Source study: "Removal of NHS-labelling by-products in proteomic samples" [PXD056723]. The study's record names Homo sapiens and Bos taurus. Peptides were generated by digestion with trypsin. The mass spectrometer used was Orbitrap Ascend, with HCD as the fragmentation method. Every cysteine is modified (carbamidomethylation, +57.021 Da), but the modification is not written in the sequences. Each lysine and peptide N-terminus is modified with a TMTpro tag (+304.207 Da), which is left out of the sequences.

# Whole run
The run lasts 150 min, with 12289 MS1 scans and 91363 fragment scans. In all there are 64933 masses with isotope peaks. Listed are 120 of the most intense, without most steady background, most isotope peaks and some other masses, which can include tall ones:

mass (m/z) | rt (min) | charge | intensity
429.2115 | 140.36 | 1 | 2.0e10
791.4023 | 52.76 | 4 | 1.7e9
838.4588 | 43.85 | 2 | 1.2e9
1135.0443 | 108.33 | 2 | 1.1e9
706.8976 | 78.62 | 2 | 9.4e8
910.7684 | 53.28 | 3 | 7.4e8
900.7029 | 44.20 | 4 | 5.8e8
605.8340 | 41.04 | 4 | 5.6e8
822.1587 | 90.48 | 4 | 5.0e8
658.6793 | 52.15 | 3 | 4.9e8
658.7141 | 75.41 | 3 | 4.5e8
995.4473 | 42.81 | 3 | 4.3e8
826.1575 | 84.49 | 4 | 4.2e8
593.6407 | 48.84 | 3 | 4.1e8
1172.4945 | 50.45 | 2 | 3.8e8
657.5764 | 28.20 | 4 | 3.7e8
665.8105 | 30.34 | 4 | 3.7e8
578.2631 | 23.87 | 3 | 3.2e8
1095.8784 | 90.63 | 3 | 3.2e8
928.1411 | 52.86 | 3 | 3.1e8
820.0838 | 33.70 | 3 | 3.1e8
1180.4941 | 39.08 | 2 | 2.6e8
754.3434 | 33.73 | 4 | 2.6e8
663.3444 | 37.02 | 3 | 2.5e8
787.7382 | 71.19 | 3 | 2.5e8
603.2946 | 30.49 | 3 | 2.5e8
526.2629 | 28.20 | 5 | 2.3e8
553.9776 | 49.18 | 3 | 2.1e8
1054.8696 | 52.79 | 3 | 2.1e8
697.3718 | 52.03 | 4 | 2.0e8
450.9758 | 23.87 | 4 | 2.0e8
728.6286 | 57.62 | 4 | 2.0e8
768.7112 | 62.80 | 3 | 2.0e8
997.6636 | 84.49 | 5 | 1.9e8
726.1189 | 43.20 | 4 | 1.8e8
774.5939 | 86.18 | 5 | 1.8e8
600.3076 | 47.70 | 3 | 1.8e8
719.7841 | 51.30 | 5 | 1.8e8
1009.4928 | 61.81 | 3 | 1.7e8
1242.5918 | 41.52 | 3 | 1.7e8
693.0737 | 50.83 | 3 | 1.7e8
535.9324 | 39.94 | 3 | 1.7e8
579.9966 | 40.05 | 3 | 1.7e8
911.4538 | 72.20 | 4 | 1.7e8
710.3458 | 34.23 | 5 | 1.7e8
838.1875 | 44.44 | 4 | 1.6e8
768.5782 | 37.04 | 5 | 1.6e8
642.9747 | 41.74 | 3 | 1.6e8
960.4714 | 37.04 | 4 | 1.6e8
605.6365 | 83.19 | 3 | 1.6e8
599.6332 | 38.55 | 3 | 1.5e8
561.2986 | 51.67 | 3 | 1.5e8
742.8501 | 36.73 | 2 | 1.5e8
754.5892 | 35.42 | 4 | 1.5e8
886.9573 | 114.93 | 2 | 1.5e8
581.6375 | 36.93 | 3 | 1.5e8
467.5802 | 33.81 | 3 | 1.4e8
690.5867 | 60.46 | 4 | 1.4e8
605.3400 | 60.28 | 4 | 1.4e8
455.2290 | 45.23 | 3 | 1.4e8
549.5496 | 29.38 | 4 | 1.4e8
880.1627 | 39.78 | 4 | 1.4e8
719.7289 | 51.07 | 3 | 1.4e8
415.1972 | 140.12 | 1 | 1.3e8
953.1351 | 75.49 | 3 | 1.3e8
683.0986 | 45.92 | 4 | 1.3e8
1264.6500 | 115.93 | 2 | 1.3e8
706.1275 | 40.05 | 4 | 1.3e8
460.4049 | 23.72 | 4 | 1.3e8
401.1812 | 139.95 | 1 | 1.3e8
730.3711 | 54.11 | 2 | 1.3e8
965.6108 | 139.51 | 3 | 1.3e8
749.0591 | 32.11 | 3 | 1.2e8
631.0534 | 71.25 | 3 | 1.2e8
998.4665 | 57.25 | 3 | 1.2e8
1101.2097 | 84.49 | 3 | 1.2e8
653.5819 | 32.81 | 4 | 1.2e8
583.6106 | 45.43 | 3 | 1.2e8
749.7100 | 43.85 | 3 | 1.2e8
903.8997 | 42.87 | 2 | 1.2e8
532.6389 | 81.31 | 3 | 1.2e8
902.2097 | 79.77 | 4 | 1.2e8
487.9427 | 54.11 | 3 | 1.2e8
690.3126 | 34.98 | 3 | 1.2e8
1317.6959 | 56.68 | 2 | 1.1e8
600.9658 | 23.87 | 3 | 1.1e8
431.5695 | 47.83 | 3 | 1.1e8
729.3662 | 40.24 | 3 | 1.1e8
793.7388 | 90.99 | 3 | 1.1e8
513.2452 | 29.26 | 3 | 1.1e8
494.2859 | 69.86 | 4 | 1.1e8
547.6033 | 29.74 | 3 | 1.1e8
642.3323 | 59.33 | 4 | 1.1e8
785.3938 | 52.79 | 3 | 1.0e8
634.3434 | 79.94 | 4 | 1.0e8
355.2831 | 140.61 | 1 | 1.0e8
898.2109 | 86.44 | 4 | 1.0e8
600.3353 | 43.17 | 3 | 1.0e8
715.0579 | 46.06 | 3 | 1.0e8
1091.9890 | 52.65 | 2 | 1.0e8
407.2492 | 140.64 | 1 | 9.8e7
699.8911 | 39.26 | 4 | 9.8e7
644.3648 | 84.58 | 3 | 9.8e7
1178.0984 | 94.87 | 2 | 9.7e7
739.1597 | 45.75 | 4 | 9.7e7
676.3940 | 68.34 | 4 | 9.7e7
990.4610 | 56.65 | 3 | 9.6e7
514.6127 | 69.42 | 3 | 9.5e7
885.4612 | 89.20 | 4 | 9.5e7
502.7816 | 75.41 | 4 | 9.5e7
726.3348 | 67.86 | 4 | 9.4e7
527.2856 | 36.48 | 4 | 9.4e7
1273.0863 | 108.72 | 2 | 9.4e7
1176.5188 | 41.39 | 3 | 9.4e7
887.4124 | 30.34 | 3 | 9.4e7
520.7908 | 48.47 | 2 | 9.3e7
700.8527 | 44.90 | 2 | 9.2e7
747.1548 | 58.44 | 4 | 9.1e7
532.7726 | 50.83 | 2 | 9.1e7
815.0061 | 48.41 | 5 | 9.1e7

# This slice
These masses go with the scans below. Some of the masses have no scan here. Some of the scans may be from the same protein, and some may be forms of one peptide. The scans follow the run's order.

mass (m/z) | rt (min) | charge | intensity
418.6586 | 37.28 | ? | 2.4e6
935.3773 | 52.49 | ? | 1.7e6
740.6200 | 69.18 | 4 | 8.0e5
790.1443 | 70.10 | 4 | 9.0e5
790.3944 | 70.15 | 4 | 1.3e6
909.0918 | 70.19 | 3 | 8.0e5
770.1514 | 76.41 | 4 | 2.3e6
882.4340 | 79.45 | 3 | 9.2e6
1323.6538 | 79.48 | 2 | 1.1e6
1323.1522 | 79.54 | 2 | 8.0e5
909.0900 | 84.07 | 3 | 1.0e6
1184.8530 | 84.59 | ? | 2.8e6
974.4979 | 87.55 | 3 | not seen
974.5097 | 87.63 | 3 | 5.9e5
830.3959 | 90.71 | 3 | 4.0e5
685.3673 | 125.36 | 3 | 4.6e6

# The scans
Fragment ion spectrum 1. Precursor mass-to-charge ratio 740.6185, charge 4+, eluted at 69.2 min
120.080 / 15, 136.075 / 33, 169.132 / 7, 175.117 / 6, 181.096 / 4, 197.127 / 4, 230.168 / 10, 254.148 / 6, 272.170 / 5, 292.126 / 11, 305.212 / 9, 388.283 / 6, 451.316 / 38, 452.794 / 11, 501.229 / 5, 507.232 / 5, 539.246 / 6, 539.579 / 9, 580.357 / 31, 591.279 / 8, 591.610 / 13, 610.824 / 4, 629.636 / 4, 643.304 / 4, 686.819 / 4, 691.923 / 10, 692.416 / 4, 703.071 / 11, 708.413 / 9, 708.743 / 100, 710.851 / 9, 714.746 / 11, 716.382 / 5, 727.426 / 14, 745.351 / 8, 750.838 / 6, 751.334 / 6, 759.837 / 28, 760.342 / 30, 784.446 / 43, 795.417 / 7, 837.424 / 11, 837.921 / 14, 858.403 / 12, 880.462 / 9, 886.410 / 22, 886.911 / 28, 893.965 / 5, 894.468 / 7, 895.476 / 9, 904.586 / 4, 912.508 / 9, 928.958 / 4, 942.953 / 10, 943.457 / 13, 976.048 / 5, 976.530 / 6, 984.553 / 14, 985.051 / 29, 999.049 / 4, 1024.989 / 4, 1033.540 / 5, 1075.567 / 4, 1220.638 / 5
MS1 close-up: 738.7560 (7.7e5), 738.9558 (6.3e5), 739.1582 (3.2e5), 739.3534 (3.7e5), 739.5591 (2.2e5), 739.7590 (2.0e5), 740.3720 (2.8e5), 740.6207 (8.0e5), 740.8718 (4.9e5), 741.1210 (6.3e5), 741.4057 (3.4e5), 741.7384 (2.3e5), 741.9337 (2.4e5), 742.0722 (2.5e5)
Fragment annotation: y1 +K (451.316) | y2 +E (580.357) | y3 +F (727.426) | y4 +G (784.446) | y5 +Q (912.508) | y6 +Y (1075.567) | b11(2+) (759.837) | b12(3+) +P (539.246) | b14(2+) +VG (886.410) | b14(3+) (591.279) | b15(2+) +I (942.953) | y5-NH3 (895.476) | b11-H3PO4(2+) (710.851) | b11-H2O(2+) (750.838) | b11-NH3(2+) (751.334) | b14-H3PO4(2+) (837.424) | b15-H3PO4(2+) (893.965) | PVG internal (254.148) | imm. F (120.080) | imm. Y (136.075) | cleaved tag (305.212) | b12(3+)+i (539.579) | b14(3+)+i (591.610) | b11(2+)+i (760.342) | b14-H3PO4(2+)+i (837.921) | b14(2+)+i (886.911) | b15-H3PO4(2+)+i (894.468) | b15(2+)+i (943.457)
ID: ASRRSDSAS(ph)SEPVGIYQGFEK - long shot, 35% or ASRRSDS(ph)ASSEPVGIYQGFEK - long shot, 20% or ASRRSDSASS(ph)EPVGIYQGFEK - long shot, 20% or ASRRS(ph)DSASSEPVGIYQGFEK - long shot, 10%
Localization is not certain.

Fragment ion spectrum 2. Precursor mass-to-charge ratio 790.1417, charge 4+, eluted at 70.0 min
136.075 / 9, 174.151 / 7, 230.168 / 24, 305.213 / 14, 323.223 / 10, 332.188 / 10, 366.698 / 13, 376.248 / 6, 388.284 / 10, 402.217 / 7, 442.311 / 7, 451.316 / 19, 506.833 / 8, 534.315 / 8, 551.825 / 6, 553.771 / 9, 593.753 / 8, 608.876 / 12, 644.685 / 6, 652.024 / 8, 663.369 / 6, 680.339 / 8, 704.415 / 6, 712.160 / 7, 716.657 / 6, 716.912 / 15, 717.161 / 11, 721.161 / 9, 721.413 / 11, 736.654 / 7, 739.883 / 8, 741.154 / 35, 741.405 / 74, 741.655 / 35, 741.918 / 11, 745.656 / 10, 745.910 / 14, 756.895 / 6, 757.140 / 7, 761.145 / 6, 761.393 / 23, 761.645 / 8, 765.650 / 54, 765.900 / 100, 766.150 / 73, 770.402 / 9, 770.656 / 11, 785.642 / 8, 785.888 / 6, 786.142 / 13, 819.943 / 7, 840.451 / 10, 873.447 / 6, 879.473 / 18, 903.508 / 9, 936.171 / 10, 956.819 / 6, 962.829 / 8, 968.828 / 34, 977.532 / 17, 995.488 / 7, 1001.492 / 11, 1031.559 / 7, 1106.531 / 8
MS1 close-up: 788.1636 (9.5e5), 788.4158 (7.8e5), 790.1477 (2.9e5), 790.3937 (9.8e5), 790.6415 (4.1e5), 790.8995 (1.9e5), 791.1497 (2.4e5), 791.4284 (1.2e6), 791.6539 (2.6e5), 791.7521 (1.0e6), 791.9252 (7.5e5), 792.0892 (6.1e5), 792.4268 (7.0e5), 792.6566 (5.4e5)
Fragment annotation: y1 +K (451.316) | y2(2+) +K (442.311) | y3(2+) +E (506.833) | y5(2+) +GF (608.876) | y9(2+) (879.473) | y11(2+) +PV (977.532) | y11(3+) (652.024) | b3 +RSD (663.369) | b3(2+) (332.188) | b4-H3PO4(2+) (366.698) | b5-H3PO4(2+) (402.217) | b8-H3PO4 (1106.531) | b8-H3PO4(2+) (553.771) | b8-H2O(2+) (593.753) | b11-H3PO4(2+) (680.339) | precursor-H3PO4(4+) (765.650) | precursor-H2O(4+) (785.642) | precursor-NH3(4+) (785.888) | imm. Y (136.075) | cleaved tag (305.213) | precursor-H3PO4(4+)+i (765.900) | precursor-H3PO4(4+)+2i (766.150) | precursor-NH3(4+)+i (786.142)
ID: RSDS(ph)ASSEPVGIY(ph)QGFEKK - near certain, 98%

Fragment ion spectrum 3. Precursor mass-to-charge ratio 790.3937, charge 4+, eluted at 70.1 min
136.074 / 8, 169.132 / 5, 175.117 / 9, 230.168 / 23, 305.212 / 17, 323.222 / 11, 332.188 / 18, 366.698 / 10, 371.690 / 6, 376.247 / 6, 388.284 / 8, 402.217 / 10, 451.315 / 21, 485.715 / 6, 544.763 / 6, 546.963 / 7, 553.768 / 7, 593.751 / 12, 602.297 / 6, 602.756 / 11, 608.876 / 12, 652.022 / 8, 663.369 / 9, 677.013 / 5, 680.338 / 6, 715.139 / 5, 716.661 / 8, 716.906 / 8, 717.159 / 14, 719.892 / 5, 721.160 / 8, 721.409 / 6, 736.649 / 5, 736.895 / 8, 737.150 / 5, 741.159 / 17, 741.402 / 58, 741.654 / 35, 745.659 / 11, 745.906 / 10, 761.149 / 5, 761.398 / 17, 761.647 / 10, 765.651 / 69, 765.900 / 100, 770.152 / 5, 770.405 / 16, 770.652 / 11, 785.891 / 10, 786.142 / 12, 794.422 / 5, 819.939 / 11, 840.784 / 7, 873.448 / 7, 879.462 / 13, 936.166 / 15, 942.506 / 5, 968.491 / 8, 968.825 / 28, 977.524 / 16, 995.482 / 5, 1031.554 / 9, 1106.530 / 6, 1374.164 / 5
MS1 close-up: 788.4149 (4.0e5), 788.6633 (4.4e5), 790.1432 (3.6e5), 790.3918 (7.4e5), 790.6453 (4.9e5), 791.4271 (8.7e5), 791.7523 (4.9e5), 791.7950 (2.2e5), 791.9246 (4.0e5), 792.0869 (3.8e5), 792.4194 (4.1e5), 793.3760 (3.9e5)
Fragment annotation: y1 +K (451.315) | y5(2+) (608.876) | y7(2+) +Y(ph)Q (794.422) | y9(2+) +GI (879.462) | y11(2+) +PV (977.524) | y11(3+) (652.022) | b3 +RSD (663.369) | b3(2+) (332.188) | b8(2+) (602.756) | b4-H3PO4(2+) (366.698) | b5-H3PO4(2+) (402.217) | b6-H2O(2+) (485.715) | b8-H3PO4 (1106.530) | b8-H3PO4(2+) (553.768) | b8-H2O(2+) (593.751) | b9-H3PO4(2+) (602.297) | b11-H3PO4(2+) (680.338) | precursor-H3PO4(4+) (765.651) | precursor-NH3(4+) (785.891) | imm. Y (136.074) | cleaved tag (305.212) | precursor-H3PO4(4+)+i (765.900) | precursor-NH3(4+)+i (786.142)
ID: RSDS(ph)ASSEPVGIY(ph)QGFEKK as its M+1 isotope - very likely, 95%

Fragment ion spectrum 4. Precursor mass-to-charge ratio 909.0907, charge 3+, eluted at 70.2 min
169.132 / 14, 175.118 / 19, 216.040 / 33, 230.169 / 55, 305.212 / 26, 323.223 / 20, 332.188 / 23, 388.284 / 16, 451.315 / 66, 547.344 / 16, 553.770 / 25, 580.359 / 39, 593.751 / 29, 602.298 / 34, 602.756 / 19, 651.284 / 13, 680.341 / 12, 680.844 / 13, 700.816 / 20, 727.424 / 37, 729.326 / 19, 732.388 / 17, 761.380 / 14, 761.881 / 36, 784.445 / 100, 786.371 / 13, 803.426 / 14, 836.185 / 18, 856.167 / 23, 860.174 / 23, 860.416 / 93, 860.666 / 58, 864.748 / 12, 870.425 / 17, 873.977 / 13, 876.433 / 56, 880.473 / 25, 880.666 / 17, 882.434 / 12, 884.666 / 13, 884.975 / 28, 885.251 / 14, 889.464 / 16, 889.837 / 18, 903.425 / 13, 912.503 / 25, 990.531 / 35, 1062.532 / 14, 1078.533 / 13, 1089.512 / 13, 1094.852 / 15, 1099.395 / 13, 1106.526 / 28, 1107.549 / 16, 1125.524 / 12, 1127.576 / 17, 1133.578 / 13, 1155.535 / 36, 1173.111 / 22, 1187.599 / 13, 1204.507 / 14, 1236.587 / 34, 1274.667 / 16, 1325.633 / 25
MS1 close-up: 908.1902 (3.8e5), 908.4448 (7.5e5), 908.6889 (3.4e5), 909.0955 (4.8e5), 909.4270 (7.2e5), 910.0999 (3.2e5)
Fragment annotation: y1 +K (451.315) | y2 +E (580.359) | y3 +F (727.424) | y4 +G (784.445) | y5 +Q (912.503) | y6 +Y(ph) (1155.535) | y8 +GI (1325.633) | y10(2+) +PV (761.380) | b3(2+) +RSD (332.188) | b8 (1204.507) | b8(2+) (602.756) | b9(2+) +P (651.284) | b10(2+) +V (700.816) | b11(2+) +G (729.326) | y12-H2O(2+) (860.416) | b4-H2O (732.388) | b5-H2O (803.426) | b8-H3PO4 (1106.526) | b8-H3PO4(2+) (553.770) | b8-H2O(2+) (593.751) | b9-H3PO4(2+) (602.298) | b11-H3PO4(2+) (680.341) | precursor-H3PO4(3+) (876.433) | imm. Y(ph) (216.040) | cleaved tag (305.212) | b11-H3PO4(2+)+i (680.844)
ID: RSDSAS(ph)SEPVGIY(ph)QGFEK - toss-up, 40% or RSDS(ph)ASSEPVGIY(ph)QGFEK - long shot, 35% or RSDSASS(ph)EPVGIY(ph)QGFEK - long shot, 20%
Localization is not certain.

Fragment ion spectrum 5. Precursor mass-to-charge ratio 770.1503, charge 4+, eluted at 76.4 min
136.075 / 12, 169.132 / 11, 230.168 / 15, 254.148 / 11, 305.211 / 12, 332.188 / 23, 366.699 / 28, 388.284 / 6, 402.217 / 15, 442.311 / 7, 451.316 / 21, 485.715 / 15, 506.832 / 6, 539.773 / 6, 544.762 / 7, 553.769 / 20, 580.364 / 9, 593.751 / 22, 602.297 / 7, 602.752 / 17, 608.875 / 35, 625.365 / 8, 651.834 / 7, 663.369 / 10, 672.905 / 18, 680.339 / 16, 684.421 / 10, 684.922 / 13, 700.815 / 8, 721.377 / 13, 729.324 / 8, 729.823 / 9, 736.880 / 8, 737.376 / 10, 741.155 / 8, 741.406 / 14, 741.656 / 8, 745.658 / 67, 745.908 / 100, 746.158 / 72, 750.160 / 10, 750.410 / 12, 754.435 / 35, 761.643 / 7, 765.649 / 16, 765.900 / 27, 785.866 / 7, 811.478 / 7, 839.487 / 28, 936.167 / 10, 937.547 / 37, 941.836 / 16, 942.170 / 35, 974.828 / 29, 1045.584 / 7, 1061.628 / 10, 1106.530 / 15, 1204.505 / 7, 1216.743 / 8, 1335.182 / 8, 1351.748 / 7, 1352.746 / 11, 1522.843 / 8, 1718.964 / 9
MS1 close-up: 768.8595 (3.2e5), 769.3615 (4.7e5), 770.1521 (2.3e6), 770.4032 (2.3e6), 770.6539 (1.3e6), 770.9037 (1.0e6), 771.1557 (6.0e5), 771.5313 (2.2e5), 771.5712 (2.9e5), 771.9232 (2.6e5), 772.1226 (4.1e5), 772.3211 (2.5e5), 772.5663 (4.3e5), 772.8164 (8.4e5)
Relative to scan 2, the neutral mass is about 79.97 Da lighter. The peaks in common include that scan's b3, b3(2+), y1, y2(2+), y3(2+) and y5(2+). Shifted by that mass, divided by the ion's charge: scan 2's y9(2+) to 839.487, y11(2+) to 937.547, y11(3+) to 625.365.
Fragment annotation: y1 +K (451.316) | y2(2+) +K (442.311) | y3(2+) +E (506.832) | y4(2+) +F (580.364) | y5 +G (1216.743) | y5(2+) (608.875) | y6(2+) +Q (672.905) | y7(2+) +Y (754.435) | y9(2+) +GI (839.487) | y11(2+) +PV (937.547) | y11(3+) (625.365) | y13(2+) +SE (1045.584) | b3 +RSD (663.369) | b3(2+) (332.188) | b8 (1204.505) | b8(2+) (602.752) | b10(2+) +PV (700.815) | b11(2+) +G (729.324) | b12(2+) +I (785.866) | b4-H3PO4(2+) (366.699) | b5-H3PO4(2+) (402.217) | b6-H2O(2+) (485.715) | b8-H3PO4 (1106.530) | b8-H3PO4(2+) (553.769) | b8-H2O(2+) (593.751) | b9-H3PO4(2+) (602.297) | b10-H3PO4(2+) (651.834) | b11-H3PO4(2+) (680.339) | b12-H3PO4(2+) (736.880) | precursor-H3PO4(4+) (745.658) | precursor-H2O(4+) (765.649) | precursor-NH3(4+) (765.900) | PVG internal (254.148) | imm. Y (136.075) | cleaved tag (305.211) | b11(2+)+i (729.823) | b12-H3PO4(2+)+i (737.376) | precursor-H3PO4(4+)+i (745.908) | precursor-H3PO4(4+)+2i (746.158)
ID: RSDS(ph)ASSEPVGIYQGFEKK - near certain, 98%

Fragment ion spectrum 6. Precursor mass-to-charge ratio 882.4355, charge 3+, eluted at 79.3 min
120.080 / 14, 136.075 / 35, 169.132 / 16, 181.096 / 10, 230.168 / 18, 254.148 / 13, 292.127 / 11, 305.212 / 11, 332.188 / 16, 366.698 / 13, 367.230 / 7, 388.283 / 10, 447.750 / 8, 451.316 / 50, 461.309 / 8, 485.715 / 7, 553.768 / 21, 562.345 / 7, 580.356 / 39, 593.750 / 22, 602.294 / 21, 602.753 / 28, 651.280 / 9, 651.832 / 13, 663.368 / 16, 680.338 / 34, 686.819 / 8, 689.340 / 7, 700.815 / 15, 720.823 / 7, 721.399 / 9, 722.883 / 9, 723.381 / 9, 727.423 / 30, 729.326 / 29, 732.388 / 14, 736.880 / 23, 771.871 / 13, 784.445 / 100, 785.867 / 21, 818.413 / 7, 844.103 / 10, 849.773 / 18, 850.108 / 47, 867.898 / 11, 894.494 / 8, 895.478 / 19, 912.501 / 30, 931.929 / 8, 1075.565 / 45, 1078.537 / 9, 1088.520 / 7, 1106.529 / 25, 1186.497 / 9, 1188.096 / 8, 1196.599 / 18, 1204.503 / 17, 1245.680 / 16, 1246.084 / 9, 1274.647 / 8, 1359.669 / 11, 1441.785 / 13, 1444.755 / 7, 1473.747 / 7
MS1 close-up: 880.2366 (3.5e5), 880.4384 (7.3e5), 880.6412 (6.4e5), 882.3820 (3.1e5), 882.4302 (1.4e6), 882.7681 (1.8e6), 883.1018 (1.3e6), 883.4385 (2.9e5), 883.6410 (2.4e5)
Compared with scan 5, the neutral mass is about 432.29 Da lighter. The peaks in common include that scan's b3, b3(2+), b8, b8(2+), b10(2+), b11(2+), b12(2+) and y1. Shifted by that mass, divided by the ion's charge: scan 5's y5 to 784.445 (y4 here), y11(2+) to 721.399 (y10(2+) here).
Fragment annotation: y1 +K (451.316) | y2 +E (580.356) | y3 +F (727.423) | y4 +G (784.445) | y5 +Q (912.501) | y6 +Y (1075.565) | y10 (1441.785) | y10(2+) (721.399) | b1 +R (461.309) | b3 +SD (663.368) | b3(2+) (332.188) | b8 (1204.503) | b8(2+) (602.753) | b9(2+) +P (651.280) | b10(2+) +V (700.815) | b11(2+) +G (729.326) | b12(2+) +I (785.867) | y2-H2O (562.345) | y5-H2O (894.494) | y5-NH3 (895.478) | y5-H2O(2+) (447.750) | b4-H3PO4 (732.388) | b4-H3PO4(2+) (366.698) | b6-H2O(2+) (485.715) | b8-H3PO4 (1106.529) | b8-H2O (1186.497) | b8-H3PO4(2+) (553.768) | b8-H2O(2+) (593.750) | b9-H3PO4(2+) (602.294) | b10-H3PO4(2+) (651.832) | b11-H3PO4 (1359.669) | b11-H3PO4(2+) (680.338) | b12-H3PO4(2+) (736.880) | b13-H3PO4(2+) (818.413) | precursor-H3PO4(3+) (849.773) | PVG internal (254.148) | YQ internal (292.127) | PVGI internal (367.230) | imm. F (120.080) | imm. Y (136.075) | cleaved tag (305.212) | precursor-H3PO4(3+)+i (850.108)
ID: RSDS(ph)ASSEPVGIYQGFEK - very likely, 90% or RSDSAS(ph)SEPVGIYQGFEK - long shot, 5%
Localization is not certain.

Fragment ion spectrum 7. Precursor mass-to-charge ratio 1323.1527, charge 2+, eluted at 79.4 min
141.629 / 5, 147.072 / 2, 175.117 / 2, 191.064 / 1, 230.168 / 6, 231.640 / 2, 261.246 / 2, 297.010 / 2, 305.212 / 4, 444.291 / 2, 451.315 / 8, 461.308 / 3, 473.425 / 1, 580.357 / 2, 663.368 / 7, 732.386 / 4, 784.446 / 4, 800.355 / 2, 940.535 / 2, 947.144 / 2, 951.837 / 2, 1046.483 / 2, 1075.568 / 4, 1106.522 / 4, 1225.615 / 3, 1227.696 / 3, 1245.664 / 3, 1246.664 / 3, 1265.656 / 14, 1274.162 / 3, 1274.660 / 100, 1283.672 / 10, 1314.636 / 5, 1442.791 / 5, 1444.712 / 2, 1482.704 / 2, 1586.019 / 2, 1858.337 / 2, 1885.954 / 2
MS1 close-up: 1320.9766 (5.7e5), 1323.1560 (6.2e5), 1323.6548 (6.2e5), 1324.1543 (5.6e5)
Fragment annotation: y1 +K (451.315) | y2 +E (580.357) | y4 +GF (784.446) | y6 +YQ (1075.568) | y8 +GI (1245.664) | b1 +R (461.308) | b3 +SD (663.368) | b4-H3PO4 (732.386) | b8-H3PO4 (1106.522) | precursor-H3PO4(2+) (1274.162) | precursor-NH3(2+) (1314.636) | cleaved tag (305.212) | y8+i (1246.664)
ID: RSDS(ph)ASSEPVGIYQGFEK - toss-up, 45% or RSDSASS(ph)EPVGIYQGFEK - long shot, 30% or RSDSAS(ph)SEPVGIYQGFEK - long shot, 20%
Localization is not certain.

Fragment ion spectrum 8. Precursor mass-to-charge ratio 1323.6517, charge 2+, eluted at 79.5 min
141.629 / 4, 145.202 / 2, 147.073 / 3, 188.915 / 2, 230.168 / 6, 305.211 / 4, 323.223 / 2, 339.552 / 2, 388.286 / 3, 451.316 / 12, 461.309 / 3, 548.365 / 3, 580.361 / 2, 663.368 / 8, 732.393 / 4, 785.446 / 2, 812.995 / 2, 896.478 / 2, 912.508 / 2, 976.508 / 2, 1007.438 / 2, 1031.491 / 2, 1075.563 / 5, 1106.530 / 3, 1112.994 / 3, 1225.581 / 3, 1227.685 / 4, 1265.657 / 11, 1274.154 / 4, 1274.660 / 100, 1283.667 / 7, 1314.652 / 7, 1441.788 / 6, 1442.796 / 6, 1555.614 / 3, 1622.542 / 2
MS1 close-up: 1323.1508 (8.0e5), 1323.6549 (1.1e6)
Fragment annotation: y1 +K (451.316) | y2 +E (580.361) | y5 +QGF (912.508) | y6 +Y (1075.563) | y10 (1441.788) | b1 +R (461.309) | b3 +SD (663.368) | b4-H3PO4 (732.393) | b8-H3PO4 (1106.530) | precursor-H3PO4(2+) (1274.154) | cleaved tag (305.211) | precursor-H3PO4(2+)+i (1274.660) | y10+i (1442.796)
ID: RSDS(ph)ASSEPVGIYQGFEK as its M+1 isotope - long shot, 30% or RSDSASS(ph)EPVGIYQGFEK as its M+1 isotope - long shot, 30% or RSDSAS(ph)SEPVGIYQGFEK as its M+1 isotope - long shot, 25%
Localization is not certain.

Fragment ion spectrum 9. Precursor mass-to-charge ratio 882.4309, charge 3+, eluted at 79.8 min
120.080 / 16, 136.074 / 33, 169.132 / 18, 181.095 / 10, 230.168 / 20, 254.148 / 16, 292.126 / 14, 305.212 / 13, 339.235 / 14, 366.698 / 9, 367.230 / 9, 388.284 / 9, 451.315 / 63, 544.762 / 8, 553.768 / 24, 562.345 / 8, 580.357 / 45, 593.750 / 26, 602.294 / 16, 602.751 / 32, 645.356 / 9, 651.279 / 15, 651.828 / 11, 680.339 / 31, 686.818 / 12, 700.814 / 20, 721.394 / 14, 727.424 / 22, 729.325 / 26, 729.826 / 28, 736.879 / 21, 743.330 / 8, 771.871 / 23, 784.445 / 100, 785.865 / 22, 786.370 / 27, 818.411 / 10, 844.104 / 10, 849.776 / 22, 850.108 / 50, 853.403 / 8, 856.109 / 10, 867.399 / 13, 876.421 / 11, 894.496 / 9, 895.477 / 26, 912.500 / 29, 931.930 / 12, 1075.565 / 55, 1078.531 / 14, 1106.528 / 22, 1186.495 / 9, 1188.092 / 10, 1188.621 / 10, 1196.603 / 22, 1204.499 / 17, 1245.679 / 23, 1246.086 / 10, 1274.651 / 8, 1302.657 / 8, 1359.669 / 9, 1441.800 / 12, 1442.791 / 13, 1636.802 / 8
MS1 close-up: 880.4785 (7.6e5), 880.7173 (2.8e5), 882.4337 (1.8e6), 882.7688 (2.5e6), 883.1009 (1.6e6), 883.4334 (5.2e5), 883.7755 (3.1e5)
Same precursor as scan 6 and at about the same time. A modification may sit on another residue here, which would move the fragments between the two sites. The peaks in common include scan 6's y1, y2, y3, y4, y5, y6, y10 and y10(2+).
Fragment annotation: y1 +K (451.315) | y2 +E (580.357) | y3 +F (727.424) | y4 +G (784.445) | y5 +Q (912.500) | y6 +Y (1075.565) | y8 +GI (1245.679) | y10 +PV (1441.800) | y10(2+) (721.394) | b3 +RS(ph)D (743.330) | b8 (1204.499) | b8(2+) (602.751) | b9(2+) +P (651.279) | b10(2+) +V (700.814) | b11(2+) +G (729.325) | b12(2+) +I (785.865) | b13(2+) +Y (867.399) | y2-H2O (562.345) | y5-H2O (894.496) | y5-NH3 (895.477) | b3-H3PO4 (645.356) | b4-H3PO4(2+) (366.698) | b8-H3PO4 (1106.528) | b8-H2O (1186.495) | b8-H3PO4(2+) (553.768) | b8-H2O(2+) (593.750) | b9-H3PO4(2+) (602.294) | b10-H3PO4 (1302.657) | b10-H3PO4(2+) (651.828) | b11-H3PO4 (1359.669) | b11-H3PO4(2+) (680.339) | b12-H3PO4(2+) (736.879) | b13-H3PO4(2+) (818.411) | precursor-H3PO4(3+) (849.776) | precursor-H2O(3+) (876.421) | PVG internal (254.148) | YQ internal (292.126) | PVGI internal (367.230) | imm. F (120.080) | imm. Y (136.074) | cleaved tag (305.212) | b11(2+)+i (729.826) | b12(2+)+i (786.370) | precursor-H3PO4(3+)+i (850.108) | y10+i (1442.791)
ID: RS(ph)DSASSEPVGIYQGFEK - likely, 70% or RSDS(ph)ASSEPVGIYQGFEK - long shot, 25%
Localization is not certain.

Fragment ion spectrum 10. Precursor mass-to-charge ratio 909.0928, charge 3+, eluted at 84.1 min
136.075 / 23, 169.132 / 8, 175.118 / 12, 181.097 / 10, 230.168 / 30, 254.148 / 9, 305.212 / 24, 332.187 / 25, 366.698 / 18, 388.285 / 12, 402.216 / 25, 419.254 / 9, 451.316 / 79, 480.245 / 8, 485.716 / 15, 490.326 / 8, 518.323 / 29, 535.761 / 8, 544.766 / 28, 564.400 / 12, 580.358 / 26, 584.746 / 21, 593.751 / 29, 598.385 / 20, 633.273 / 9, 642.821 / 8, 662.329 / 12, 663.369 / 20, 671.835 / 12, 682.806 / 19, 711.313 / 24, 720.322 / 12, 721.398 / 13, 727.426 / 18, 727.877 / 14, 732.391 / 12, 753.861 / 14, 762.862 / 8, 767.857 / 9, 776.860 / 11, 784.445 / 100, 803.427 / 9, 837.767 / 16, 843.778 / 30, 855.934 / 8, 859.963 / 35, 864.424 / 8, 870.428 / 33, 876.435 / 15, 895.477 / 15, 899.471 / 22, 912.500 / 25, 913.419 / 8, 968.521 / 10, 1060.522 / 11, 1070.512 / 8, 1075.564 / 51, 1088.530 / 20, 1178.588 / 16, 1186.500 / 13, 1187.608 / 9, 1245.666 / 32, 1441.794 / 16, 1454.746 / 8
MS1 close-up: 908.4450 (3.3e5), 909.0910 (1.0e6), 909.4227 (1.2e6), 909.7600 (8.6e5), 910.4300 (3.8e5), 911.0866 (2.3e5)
Against scan 6, the neutral mass is about 79.97 Da heavier. Shared peaks include that scan's y1, y2, y3, y4, y5, y6, y10 and y10(2+).
Fragment annotation: y1 +K (451.316) | y2 +E (580.358) | y3 +F (727.426) | y4 +G (784.445) | y5 +Q (912.500) | y6 +Y (1075.564) | y8 +GI (1245.666) | y10 +PV (1441.794) | y10(2+) (721.398) | b3 +RSD (663.369) | b3(2+) (332.187) | y5-NH3 (895.477) | y14-H3PO4(2+) (899.471) | b4-H3PO4 (732.391) | b4-H3PO4(2+) (366.698) | b5-H3PO4 (803.427) | b5-H3PO4(2+) (402.216) | b6-H3PO4(2+) (485.716) | b8-H3PO4 (1186.500) | b8-H3PO4(2+) (593.751) | b11-H3PO4(2+) (720.322) | b12-H3PO4(2+) (776.860) | precursor-H3PO4(3+) (876.435) | PVG internal (254.148) | imm. Y (136.075) | cleaved tag (305.212)
ID: RSDS(ph)AS(ph)SEPVGIYQGFEK - very likely, 95%

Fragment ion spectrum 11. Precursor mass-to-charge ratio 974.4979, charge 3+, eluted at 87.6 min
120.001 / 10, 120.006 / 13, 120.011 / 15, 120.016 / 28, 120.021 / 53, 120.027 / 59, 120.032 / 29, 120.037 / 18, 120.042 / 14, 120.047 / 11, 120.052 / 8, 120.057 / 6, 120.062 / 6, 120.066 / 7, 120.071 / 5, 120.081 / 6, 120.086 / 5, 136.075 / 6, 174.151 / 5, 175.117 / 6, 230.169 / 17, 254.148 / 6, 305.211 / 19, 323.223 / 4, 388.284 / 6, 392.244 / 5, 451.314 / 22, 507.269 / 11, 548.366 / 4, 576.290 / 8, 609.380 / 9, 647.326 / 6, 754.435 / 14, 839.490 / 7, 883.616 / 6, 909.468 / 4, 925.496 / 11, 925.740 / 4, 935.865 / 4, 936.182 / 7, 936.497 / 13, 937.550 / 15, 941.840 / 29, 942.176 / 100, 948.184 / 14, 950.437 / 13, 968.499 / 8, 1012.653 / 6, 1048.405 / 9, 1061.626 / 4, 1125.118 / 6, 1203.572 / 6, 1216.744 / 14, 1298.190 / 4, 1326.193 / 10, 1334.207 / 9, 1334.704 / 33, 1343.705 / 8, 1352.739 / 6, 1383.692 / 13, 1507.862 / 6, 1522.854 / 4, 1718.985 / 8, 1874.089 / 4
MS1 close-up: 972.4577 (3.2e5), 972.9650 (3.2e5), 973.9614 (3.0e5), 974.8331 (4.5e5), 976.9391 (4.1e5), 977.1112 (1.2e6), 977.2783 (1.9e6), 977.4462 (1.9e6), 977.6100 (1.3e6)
Against scan 5, the neutral mass is about 156.10 Da lighter. Shared peaks include that scan's y1, y5, y7(2+), y9(2+) and y11(2+). Moved by the same mass: that scan's b3 to 507.269 (b2 here), b8 to 1048.405 (b7 here).
Fragment annotation: y1 +K (451.314) | y2 +K (883.616) | y3 +E (1012.653) | y5 +GF (1216.744) | y7 +YQ (1507.862) | y7(2+) (754.435) | y9(2+) +GI (839.490) | y11 +PV (1874.089) | y11(2+) (937.550) | b1 +S (392.244) | b2 +D (507.269) | b7 (1048.405) | b3-H3PO4 (576.290) | b4-H3PO4 (647.326) | b7-H3PO4 (950.437) | b10-H3PO4 (1203.572) | precursor-H3PO4(3+) (941.840) | precursor-H2O(3+) (968.499) | PVG internal (254.148) | imm. F (120.081) | imm. Y (136.075) | cleaved tag (305.211)
ID: SDS(ph)ASSEPVGIYQGFEKK - likely, 75% or SDSAS(ph)SEPVGIYQGFEKK - long shot, 15% or SDSASS(ph)EPVGIYQGFEKK - long shot, 5%
Localization is not certain.

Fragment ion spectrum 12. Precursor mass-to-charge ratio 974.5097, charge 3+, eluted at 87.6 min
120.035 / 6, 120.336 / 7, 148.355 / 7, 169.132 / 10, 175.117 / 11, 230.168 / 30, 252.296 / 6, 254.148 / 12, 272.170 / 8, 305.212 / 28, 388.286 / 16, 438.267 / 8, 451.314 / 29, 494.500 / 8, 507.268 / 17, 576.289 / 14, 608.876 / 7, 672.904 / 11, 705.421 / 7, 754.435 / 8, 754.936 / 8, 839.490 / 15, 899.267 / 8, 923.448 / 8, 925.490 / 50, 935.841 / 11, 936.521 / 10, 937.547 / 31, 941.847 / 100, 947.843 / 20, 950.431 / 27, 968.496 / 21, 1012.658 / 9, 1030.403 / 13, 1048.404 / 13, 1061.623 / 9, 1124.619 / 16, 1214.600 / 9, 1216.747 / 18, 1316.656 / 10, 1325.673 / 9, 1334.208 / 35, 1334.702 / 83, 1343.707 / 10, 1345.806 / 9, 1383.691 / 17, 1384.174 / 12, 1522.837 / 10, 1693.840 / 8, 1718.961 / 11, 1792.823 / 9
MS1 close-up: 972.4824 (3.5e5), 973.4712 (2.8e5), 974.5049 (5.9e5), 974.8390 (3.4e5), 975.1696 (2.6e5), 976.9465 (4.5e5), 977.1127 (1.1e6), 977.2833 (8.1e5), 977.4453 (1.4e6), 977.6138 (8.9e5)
Against scan 5, the neutral mass is about 156.06 Da lighter. Shared peaks include that scan's y1, y5, y5(2+), y6(2+), y7(2+), y9(2+) and y11(2+).
Fragment annotation: y1 +K (451.314) | y3 +EK (1012.658) | y5 +GF (1216.747) | y5(2+) (608.876) | y6(2+) +Q (672.904) | y7(2+) +Y (754.435) | y9(2+) +GI (839.490) | y11(2+) +PV (937.547) | y15(2+) (1124.619) | b2 +SD (507.268) | b7 (1048.404) | b3-H3PO4 (576.289) | b7-H3PO4 (950.431) | b7-H2O (1030.403) | b11-H3PO4 (1316.656) | precursor-H3PO4(3+) (941.847) | precursor-H2O(3+) (968.496) | PVG internal (254.148) | cleaved tag (305.212) | y7(2+)+i (754.936)
ID: SDS(ph)ASSEPVGIYQGFEKK - very likely, 85% or SDSAS(ph)SEPVGIYQGFEKK - long shot, 10%
Localization is not certain.

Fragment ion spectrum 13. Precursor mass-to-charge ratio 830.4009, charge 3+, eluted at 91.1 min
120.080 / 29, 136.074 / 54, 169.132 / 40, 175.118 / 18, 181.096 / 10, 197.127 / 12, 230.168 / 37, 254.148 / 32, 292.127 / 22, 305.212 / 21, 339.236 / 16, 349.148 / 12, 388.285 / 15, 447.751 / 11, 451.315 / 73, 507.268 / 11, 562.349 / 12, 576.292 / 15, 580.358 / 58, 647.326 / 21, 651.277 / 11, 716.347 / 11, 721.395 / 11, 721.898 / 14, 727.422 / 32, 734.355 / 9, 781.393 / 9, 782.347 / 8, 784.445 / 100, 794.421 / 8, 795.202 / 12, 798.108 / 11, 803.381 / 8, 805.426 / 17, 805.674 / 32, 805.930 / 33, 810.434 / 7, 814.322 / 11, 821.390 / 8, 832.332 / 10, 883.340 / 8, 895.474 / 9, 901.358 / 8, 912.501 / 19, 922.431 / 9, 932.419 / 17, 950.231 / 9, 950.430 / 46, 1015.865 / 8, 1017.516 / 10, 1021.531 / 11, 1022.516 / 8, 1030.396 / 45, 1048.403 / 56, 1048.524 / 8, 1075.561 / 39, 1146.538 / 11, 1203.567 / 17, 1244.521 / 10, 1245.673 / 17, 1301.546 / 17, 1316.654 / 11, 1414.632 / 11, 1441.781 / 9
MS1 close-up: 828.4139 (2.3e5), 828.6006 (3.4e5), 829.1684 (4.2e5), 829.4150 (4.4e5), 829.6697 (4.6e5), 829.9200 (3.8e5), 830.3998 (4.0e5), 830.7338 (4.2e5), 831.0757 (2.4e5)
Against scan 6, the neutral mass is about 156.10 Da lighter. Shared peaks include scan 6's y1, y2, y3, y4, y5, y6, y10 and y10(2+). Shifted by that mass: scan 6's b3 to 507.268 (b2 here), b8 to 1048.403 (b7 here).
Fragment annotation: y1 +K (451.315) | y2 +E (580.358) | y3 +F (727.422) | y4 +G (784.445) | y5 +Q (912.501) | y6 +Y (1075.561) | y8 +GI (1245.673) | y10 +PV (1441.781) | y10(2+) (721.395) | b2 +SD (507.268) | b5 +S(ph)AS (832.332) | b7 +SE (1048.403) | b9 +PV (1244.521) | b10 +G (1301.546) | b11 +I (1414.632) | y2-H2O (562.349) | y5-NH3 (895.474) | y5-H2O(2+) (447.751) | b3-H3PO4 (576.292) | b4-H3PO4 (647.326) | b5-H3PO4 (734.355) | b5-H2O (814.322) | b6-H3PO4 (821.390) | b6-H2O (901.358) | b7-H3PO4 (950.430) | b7-H2O (1030.396) | b9-H3PO4 (1146.538) | b10-H3PO4 (1203.567) | b11-H3PO4 (1316.654) | PV-CO internal (169.132) | PV internal (197.127) | PVG internal (254.148) | YQ internal (292.127) | YQG internal (349.148) | imm. F (120.080) | imm. Y (136.074) | cleaved tag (305.212) | y10(2+)+i (721.898)
ID: SDS(ph)ASSEPVGIYQGFEK - very likely, 95%

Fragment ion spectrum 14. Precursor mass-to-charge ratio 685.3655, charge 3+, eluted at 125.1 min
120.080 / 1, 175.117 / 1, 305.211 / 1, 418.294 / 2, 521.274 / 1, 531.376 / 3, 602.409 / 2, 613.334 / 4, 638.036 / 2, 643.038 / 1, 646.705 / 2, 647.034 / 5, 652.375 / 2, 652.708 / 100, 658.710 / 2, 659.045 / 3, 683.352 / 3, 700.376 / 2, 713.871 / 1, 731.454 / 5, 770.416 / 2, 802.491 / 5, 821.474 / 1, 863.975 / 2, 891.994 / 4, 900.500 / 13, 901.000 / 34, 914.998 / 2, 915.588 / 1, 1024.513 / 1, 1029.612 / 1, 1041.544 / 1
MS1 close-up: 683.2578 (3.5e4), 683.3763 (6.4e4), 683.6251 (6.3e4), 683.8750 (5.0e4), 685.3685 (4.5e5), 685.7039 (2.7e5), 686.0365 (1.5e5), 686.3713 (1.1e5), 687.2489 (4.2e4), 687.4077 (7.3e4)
Fragment annotation: y1 +R (175.117) | b1 +L (418.294) | b2 +L (531.376) | b3 +A (602.409) | b4 +E (731.454) | b5 +A (802.491) | b7 +LN (1029.612) | b12(2+) (821.474) | y6-H3PO4 (700.376) | y9-H3PO4 (1041.544) | y9-H3PO4(2+) (521.274) | y11-H3PO4(2+) (613.334) | precursor-H3PO4(3+) (652.708) | cleaved tag (305.211)
ID: LLAEALNQVTQRAS(ph)R - very likely, 90% or LLAEALNQVT(ph)QRASR - long shot, 10%
Localization is not certain.

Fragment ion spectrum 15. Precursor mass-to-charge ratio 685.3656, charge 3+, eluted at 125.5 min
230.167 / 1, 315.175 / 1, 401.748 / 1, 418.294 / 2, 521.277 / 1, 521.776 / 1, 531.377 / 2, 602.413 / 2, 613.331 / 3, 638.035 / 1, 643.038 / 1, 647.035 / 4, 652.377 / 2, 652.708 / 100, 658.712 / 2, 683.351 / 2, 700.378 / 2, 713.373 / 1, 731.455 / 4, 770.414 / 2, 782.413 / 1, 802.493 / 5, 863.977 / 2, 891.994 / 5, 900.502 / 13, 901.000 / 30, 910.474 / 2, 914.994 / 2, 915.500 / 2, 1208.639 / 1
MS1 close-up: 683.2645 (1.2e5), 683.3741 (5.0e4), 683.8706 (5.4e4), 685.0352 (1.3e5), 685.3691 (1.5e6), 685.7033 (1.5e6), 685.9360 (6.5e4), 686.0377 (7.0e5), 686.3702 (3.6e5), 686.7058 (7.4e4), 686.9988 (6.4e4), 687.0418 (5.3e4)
Same precursor as scan 14 and at about the same time. Shared peaks include that scan's b1, b2, b3, b4 and b5.
Fragment annotation: b1 +L (418.294) | b2 +L (531.377) | b3 +A (602.413) | b4 +E (731.455) | b5 +A (802.493) | y3-H3PO4 (315.175) | y6-H3PO4 (700.378) | y9-H3PO4(2+) (521.277) | y11-H3PO4(2+) (613.331) | y13-H3PO4(2+) (713.373) | precursor-H3PO4(3+) (652.708) | y9-H3PO4(2+)+i (521.776)
ID: LLAEALNQVTQRAS(ph)R - very likely, 90% or LLAEALNQVT(ph)QRASR - long shot, 10%
Localization is not certain.

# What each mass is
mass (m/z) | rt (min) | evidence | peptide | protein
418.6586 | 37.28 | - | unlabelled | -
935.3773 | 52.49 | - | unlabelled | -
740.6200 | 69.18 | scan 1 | ASRRSDSAS(ph)SEPVGIYQGFEK (site uncertain) | PRKCD
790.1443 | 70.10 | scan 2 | RSDS(ph)ASSEPVGIY(ph)QGFEKK | PRKCD
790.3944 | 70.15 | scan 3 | RSDS(ph)ASSEPVGIY(ph)QGFEKK as its M+1 isotope | PRKCD
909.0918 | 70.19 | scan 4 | RSDSAS(ph)SEPVGIY(ph)QGFEK (site uncertain) | PRKCD
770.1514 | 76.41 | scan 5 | RSDS(ph)ASSEPVGIYQGFEKK | PRKCD
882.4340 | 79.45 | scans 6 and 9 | RSDS(ph)ASSEPVGIYQGFEK (site uncertain) | PRKCD
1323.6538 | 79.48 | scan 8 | RSDS(ph)ASSEPVGIYQGFEK as its M+1 isotope (site uncertain) | PRKCD
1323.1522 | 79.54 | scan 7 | RSDS(ph)ASSEPVGIYQGFEK (site uncertain) | PRKCD
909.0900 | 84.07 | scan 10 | RSDS(ph)AS(ph)SEPVGIYQGFEK | PRKCD
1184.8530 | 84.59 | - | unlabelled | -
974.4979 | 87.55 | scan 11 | SDS(ph)ASSEPVGIYQGFEKK (site uncertain) | PRKCD
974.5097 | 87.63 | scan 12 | SDS(ph)ASSEPVGIYQGFEKK (site uncertain) | PRKCD
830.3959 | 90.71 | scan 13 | SDS(ph)ASSEPVGIYQGFEK | PRKCD
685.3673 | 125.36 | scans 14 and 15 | LLAEALNQVTQRAS(ph)R (site uncertain) | PRKCD

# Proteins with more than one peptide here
- Scans 1, 2, 3, 4, 5, 6, 7, 8, 9, 10, 11, 12, 13, 14 and 15: 6 peptides of Protein kinase C delta type (PRKCD, Q05655). These scans cover residues 286-319 of its 676 residues.